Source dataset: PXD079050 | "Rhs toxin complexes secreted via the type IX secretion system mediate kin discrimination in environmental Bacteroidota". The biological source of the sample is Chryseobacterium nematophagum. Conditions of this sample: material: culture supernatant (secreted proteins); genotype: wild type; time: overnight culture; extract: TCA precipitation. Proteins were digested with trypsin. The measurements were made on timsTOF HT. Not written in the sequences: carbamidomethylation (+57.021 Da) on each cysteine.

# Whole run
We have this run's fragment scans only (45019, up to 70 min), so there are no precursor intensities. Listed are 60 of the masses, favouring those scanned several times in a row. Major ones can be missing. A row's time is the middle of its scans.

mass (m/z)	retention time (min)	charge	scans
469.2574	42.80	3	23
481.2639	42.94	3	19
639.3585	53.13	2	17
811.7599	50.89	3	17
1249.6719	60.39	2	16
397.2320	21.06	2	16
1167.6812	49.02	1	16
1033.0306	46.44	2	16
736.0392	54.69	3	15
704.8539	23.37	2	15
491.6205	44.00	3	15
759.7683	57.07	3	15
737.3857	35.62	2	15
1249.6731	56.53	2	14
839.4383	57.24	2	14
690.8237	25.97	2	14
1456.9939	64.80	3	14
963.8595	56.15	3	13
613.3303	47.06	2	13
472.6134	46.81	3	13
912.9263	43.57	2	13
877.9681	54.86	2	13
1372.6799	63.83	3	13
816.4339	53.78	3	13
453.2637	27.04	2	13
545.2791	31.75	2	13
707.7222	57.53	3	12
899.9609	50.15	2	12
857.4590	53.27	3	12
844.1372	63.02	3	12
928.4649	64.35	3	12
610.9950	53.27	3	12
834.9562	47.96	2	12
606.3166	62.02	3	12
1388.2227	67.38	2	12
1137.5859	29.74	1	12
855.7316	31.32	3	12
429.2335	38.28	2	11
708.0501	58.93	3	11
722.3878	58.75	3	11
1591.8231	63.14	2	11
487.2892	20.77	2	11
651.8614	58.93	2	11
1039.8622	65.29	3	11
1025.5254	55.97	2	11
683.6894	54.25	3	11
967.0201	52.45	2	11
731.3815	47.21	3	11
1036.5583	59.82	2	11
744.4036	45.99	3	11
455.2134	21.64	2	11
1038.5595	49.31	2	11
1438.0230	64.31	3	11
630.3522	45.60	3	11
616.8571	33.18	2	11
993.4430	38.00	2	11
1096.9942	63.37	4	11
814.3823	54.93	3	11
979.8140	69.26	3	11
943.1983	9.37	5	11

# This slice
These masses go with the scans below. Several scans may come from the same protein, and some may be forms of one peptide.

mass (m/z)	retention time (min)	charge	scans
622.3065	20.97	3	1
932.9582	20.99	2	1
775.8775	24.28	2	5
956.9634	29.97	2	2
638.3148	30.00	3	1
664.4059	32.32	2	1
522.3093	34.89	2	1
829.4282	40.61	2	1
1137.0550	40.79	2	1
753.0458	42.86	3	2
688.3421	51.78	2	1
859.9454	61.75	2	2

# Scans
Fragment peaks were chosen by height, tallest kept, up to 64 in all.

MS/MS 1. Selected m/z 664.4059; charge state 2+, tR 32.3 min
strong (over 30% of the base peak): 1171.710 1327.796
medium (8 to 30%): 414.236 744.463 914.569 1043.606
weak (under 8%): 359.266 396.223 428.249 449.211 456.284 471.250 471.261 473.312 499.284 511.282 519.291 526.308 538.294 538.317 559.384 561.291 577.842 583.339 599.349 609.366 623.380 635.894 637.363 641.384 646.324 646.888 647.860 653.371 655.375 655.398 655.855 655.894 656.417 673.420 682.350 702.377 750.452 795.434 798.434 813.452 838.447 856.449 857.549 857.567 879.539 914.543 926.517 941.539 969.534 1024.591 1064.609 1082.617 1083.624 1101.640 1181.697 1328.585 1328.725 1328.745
Fragment ions: 359.266: y3 | 396.223: b4-H2O | 414.236: b4 | 428.249: internal-KEGI | 471.261: b5 | 559.384: y5 | 577.842: y11-NH3²⁺ | 635.894: y12²⁺ | 637.363: b7-H2O | 655.375: b7 | 655.398: precursor-H2O²⁺ | 655.894: precursor-NH3²⁺ | 673.420: y6 | 744.463: y7 | 838.447: b9-H2O | 856.449: b9 | 857.549: y8 | 914.569: y9 | 941.539: a10 | 969.534: b10 | 1043.606: y10 | 1064.609: b11-H2O | 1082.617: b11 | 1171.710: y11 | 1181.697: b12 | 1327.796: precursor
Candidates, best first:
* GVKEGIANSILVK [almost certain, 99%]
Protein: Enolase (eno, A0A3M7TCH9)

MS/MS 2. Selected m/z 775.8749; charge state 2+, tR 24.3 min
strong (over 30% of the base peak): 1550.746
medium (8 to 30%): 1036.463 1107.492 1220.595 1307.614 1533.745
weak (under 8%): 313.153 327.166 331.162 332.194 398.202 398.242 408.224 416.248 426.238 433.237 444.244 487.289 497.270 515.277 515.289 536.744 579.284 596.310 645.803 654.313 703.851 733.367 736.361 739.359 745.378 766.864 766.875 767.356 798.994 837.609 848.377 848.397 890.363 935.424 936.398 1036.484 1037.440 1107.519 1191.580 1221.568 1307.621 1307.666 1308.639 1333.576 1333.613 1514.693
Fragment ions: 313.153: b4-H2O | 331.162: b4 | 332.194: y3 | 416.248: a5 | 426.238: b5-H2O | 433.237: y4 | 444.244: b5 | 487.289: a6 | 497.270: b6-H2O | 515.277: b6 | 579.284: y5-NH3 | 596.310: y5 | 645.803: y12-NH3²⁺ | 654.313: y12²⁺ | 703.851: y13²⁺ | 733.367: y6 | 766.875: precursor-H2O²⁺ | 767.356: precursor-NH3²⁺ | 848.397: y7 | 935.424: y8 | 1036.463: y9 | 1107.519: y10 | 1220.595: y11 | 1307.621: y12 | 1333.613: b13 | 1550.746: precursor
Candidates, best first:
* GSVSLATSDHYTNAK [almost certain, 99%]
Protein: Single-stranded DNA-binding protein (ssb, A0A3M7TI54)

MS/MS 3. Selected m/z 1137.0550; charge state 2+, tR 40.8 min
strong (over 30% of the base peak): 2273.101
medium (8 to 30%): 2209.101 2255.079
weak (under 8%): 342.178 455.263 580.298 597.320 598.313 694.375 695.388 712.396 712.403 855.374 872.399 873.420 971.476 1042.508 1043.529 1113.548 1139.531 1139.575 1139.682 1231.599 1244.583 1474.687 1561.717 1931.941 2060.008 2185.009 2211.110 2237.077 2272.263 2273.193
Fragment ions: 342.178: b3 | 455.263: b4 | 597.320: y5 | 694.375: b7-H2O | 712.396: b7 | 855.374: y7-NH3 | 872.399: y7 | 971.476: y8 | 1042.508: y9 | 1113.548: y10 | 1231.599: b12 | 1244.583: y11 | 1474.687: y13 | 1561.717: y14 | 1931.941: y18 | 2060.008: y19 | 2273.101: precursor
Candidates, best first:
* VNQIGSLSETMAAVQM[Oxidation]AQHNK [almost certain, 99%]
Protein: Enolase (eno, A0A3M7TCH9)

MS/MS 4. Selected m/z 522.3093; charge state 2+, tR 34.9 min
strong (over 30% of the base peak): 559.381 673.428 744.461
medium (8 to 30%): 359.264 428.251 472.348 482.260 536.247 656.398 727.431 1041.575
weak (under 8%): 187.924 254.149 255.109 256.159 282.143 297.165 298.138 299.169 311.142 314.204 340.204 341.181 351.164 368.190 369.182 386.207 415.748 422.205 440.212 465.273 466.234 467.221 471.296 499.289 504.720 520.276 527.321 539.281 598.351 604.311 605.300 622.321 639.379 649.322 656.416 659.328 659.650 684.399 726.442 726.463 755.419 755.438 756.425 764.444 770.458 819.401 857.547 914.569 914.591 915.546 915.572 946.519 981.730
Compared with scan 1, the neutral mass is about 284.19 Da lighter. Shared peaks include scan 1's y3, y5, y6, y7, y8 and y9.
Fragment ions: 282.143: b3-H2O | 299.169: internal-IAN | 359.264: y3 | 386.207: internal-IANS | 428.251: internal-NSIL | 467.221: b5-H2O | 472.348: y4 | 559.381: y5 | 656.398: y6-NH3 | 673.428: y6 | 726.442: y7-H2O | 727.431: y7-NH3 | 744.461: y7 | 857.547: y8 | 914.569: y9
Candidates, best first:
* EGIANSILVK [almost certain, 99%]
Protein: Enolase (eno, A0A3M7TCH9)

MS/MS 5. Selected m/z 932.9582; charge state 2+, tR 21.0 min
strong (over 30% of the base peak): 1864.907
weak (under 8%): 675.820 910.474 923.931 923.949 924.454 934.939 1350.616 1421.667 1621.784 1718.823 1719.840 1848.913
Relative to scan 2, the neutral mass is about 314.17 Da heavier. Moved by the same mass: scan 2's y5 to 910.474 (y8 here), y9 to 1350.616 (y12 here), y10 to 1421.667 (y13 here), y12 to 1621.784 (y15 here).
Fragment ions: 675.820: y12²⁺ | 910.474: y8 | 923.949: precursor-H2O²⁺ | 924.454: precursor-NH3²⁺ | 1350.616: y12 | 1421.667: y13 | 1621.784: y15 | 1718.823: b17 | 1719.840: b17 isotope | 1864.907: precursor
Candidates, best first:
* GSVSLATSDHYTNAKGEK [highly likely, 90%]
Protein: Single-stranded DNA-binding protein (ssb, A0A3M7TI54)

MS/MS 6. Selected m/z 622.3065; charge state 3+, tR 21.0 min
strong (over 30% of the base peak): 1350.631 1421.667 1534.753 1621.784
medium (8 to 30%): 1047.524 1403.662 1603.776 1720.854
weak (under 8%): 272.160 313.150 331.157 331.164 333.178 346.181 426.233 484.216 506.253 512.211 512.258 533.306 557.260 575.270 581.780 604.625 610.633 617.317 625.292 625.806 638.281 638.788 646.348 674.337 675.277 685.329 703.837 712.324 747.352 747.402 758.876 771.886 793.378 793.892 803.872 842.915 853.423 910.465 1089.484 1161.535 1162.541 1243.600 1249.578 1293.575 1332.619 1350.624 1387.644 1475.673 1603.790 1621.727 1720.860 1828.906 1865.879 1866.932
Same neutral mass as scan 5, at another charge and at about the same time. Shared peaks include scan 5's y8, y12, y13 and y15.
Fragment ions: 272.160: internal-SLA | 313.150: b4-H2O | 331.164: b4 | 333.178: y3 | 426.233: b5-H2O | 581.780: y10²⁺ | 625.292: y11²⁺ | 646.348: y6 | 747.402: y7 | 758.876: y14-H2O²⁺ | 910.465: y8 | 1047.524: y9 | 1162.541: y10 | 1249.578: y11 | 1332.619: y12-H2O | 1350.631: y12 | 1403.662: y13-H2O | 1421.667: y13 | 1534.753: y14 | 1603.776: y15-H2O | 1621.784: y15 | 1720.854: y16
Candidates, best first:
* GSVSLATSDHYTNAKGEK [almost certain, 99%]
Protein: Single-stranded DNA-binding protein (ssb, A0A3M7TI54)

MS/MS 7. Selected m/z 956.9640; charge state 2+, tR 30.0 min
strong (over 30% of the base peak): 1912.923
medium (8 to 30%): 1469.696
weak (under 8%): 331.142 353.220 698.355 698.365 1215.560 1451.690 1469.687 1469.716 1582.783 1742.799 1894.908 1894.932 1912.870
Fragment ions: 331.142: b3 | 698.355: y5 | 1215.560: b12 | 1451.690: y13-H2O | 1469.696: y13 | 1582.783: y14 | 1742.799: y15 | 1912.923: precursor
Candidates, best first:
* GLCLPSGSNLTDHEKER [highly likely, 90%]
Protein: GDP-perosamine synthase (D1631_06950, A0A3M7TDL3)

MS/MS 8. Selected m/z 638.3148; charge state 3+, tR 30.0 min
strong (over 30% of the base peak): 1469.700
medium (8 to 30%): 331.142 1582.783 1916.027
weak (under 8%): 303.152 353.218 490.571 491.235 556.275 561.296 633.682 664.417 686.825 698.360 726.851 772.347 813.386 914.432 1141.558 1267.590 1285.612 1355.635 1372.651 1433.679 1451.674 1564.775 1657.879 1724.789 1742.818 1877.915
The same neutral mass as scan 7, in a different charge state and at about the same time. Recurring here: scan 7's b3, y5, y13, y14 and y15.
Fragment ions: 303.152: a3 | 331.142: b3 | 556.275: internal-PSGSNL | 561.296: y4 | 686.825: y12²⁺ | 698.360: y5 | 813.386: y6 | 914.432: y7 | 1141.558: y9 | 1267.590: y11-H2O | 1285.612: y11 | 1372.651: y12 | 1451.674: y13-H2O | 1469.700: y13 | 1564.775: y14-H2O | 1582.783: y14 | 1724.789: y15-H2O | 1742.818: y15
Candidates, best first:
* GLCLPSGSNLTDHEKER [almost certain, 99%]
Protein: GDP-perosamine synthase (D1631_06950, A0A3M7TDL3)

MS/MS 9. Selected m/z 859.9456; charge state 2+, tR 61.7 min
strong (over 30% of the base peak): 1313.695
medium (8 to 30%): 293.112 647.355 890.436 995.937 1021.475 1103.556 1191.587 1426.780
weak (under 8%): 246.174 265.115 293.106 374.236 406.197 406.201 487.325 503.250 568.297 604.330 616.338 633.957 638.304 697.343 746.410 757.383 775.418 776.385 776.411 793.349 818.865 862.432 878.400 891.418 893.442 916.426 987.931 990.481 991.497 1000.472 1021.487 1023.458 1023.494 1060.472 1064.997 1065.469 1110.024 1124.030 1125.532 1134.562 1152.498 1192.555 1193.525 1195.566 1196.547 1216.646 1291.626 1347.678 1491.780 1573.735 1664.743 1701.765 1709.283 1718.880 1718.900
Fragment ions: 265.115: a2 | 293.112: b2 | 406.197: b3 | 503.250: b4 | 568.297: internal-PIIED | 604.330: y6 | 616.338: b5 | 746.410: y8 | 990.481: y10 | 1103.556: y11 | 1216.646: y12 | 1313.695: y13 | 1426.780: y14 | 1718.880: precursor
Candidates, best first:
* YEIPIIEDAAEALGSK [highly likely, 90%]
Protein: GDP-perosamine synthase (D1631_06950, A0A3M7TDL3)

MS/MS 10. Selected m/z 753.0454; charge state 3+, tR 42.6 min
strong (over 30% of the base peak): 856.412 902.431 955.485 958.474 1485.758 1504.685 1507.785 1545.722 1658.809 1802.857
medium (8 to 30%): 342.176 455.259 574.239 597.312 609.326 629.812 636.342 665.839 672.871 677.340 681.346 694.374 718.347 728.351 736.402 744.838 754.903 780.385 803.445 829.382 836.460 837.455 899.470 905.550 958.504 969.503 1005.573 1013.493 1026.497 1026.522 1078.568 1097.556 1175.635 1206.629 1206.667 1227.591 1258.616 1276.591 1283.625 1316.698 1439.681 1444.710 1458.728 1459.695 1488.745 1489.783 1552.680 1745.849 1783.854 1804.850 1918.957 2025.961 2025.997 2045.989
Compared with scan 3, the neutral mass is about 15.98 Da lighter. The peaks in common include scan 3's b3, b4 and y5. Moved by the same mass: scan 3's y7 to 856.412, y8 to 955.485, y9 to 1026.522, y10 to 1097.556, y14 to 1545.722.
Fragment ions: 342.176: b3 | 455.259: b4 | 597.312: y5 | 728.351: y6 | 856.412: y7 | 955.485: y8 | 958.474: y18²⁺ | 1013.493: y19-H2O²⁺ | 1026.522: y9 | 1097.556: y10 | 1545.722: y14 | 1658.809: y15 | 1745.849: y16 | 1802.857: y17 | 2025.997: y19-H2O
Candidates, best first:
* VNQIGSLSETMAAVQMAQHNK [almost certain, 99%]
Protein: Enolase (eno, A0A3M7TCH9)

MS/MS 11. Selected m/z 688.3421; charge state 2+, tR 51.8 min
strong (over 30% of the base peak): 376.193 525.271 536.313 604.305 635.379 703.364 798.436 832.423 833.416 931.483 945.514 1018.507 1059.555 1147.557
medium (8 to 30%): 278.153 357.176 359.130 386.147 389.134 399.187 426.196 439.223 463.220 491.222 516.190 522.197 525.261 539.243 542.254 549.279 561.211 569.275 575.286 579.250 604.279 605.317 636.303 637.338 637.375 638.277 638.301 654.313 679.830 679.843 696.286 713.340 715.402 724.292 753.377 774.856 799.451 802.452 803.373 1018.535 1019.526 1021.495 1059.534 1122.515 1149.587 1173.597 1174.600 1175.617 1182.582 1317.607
Fragment ions: 536.313: y4 | 561.211: b5-NH3 | 635.379: y5 | 679.830: precursor-NH3²⁺ | 798.436: y6 | 945.514: y7 | 1059.555: y8 | 1173.597: y9 | 1174.600: y9 isotope
Candidates, best first:
* AMNNFYVELFK [almost certain, 99%]
Protein: GDP-perosamine synthase (D1631_06950, A0A3M7TDL3)
Apparently also in the isolation window: NIESVEVIDGSGR, 2+, precursor 687.84. Ions: 357.176: b3 | 376.193: y4 | 491.222: y5 | 604.305: y6 | 832.423: y8 | 931.483: y9 | 1147.557: y11

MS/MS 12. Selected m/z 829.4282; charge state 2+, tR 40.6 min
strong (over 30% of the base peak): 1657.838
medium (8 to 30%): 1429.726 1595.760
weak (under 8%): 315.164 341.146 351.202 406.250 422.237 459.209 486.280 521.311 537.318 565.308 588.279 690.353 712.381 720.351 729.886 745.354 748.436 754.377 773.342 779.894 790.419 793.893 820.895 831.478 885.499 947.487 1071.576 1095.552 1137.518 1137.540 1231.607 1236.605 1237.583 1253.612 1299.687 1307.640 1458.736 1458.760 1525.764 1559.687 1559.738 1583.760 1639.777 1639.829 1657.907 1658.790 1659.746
Fragment ions: 351.202: y3 | 422.237: y4 | 459.209: b4 | 521.311: y5 | 745.354: a6 | 748.436: y7 | 773.342: b6 | 779.894: y13²⁺ | 820.895: precursor-NH3²⁺ | 885.499: y8 | 1071.576: y9 | 1137.540: b9 | 1236.605: b10 | 1307.640: b11 | 1429.726: y12 | 1657.838: precursor
Candidates, best first:
* VEETQWHNLVAFGK [almost certain, 99%]
Protein: Single-stranded DNA-binding protein (ssb, A0A3M7TI54)

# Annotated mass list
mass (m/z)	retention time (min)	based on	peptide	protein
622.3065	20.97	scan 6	GSVSLATSDHYTNAKGEK	ssb
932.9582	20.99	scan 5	GSVSLATSDHYTNAKGEK	ssb
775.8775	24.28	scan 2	GSVSLATSDHYTNAK	ssb
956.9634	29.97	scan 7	GLCLPSGSNLTDHEKER	GDP-perosamine synthase (A0A3M7TDL3)
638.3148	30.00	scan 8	GLCLPSGSNLTDHEKER	GDP-perosamine synthase (A0A3M7TDL3)
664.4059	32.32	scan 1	GVKEGIANSILVK	eno
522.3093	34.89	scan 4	EGIANSILVK	eno
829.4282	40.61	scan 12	VEETQWHNLVAFGK	ssb
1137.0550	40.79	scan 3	VNQIGSLSETMAAVQM[Oxidation]AQHNK	eno
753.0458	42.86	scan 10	VNQIGSLSETMAAVQMAQHNK	eno
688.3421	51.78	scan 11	AMNNFYVELFK	GDP-perosamine synthase (A0A3M7TDL3)
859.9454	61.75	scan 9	YEIPIIEDAAEALGSK	GDP-perosamine synthase (A0A3M7TDL3)

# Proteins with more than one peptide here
- Scans 1, 3, 4 and 10: 3 peptides of Enolase (eno, A0A3M7TCH9). These scans cover residues 328-361 of its 430 residues.
- Scans 2, 5, 6 and 12: 3 peptides of Single-stranded DNA-binding protein (ssb, A0A3M7TI54). These scans cover residues 29-60 of its 110 residues.
- Scans 7, 8, 9 and 11: 3 peptides of GDP-perosamine synthase (D1631_06950, A0A3M7TDL3). These scans cover residues 155-170, 261-271 and 351-367 of its 378 residues.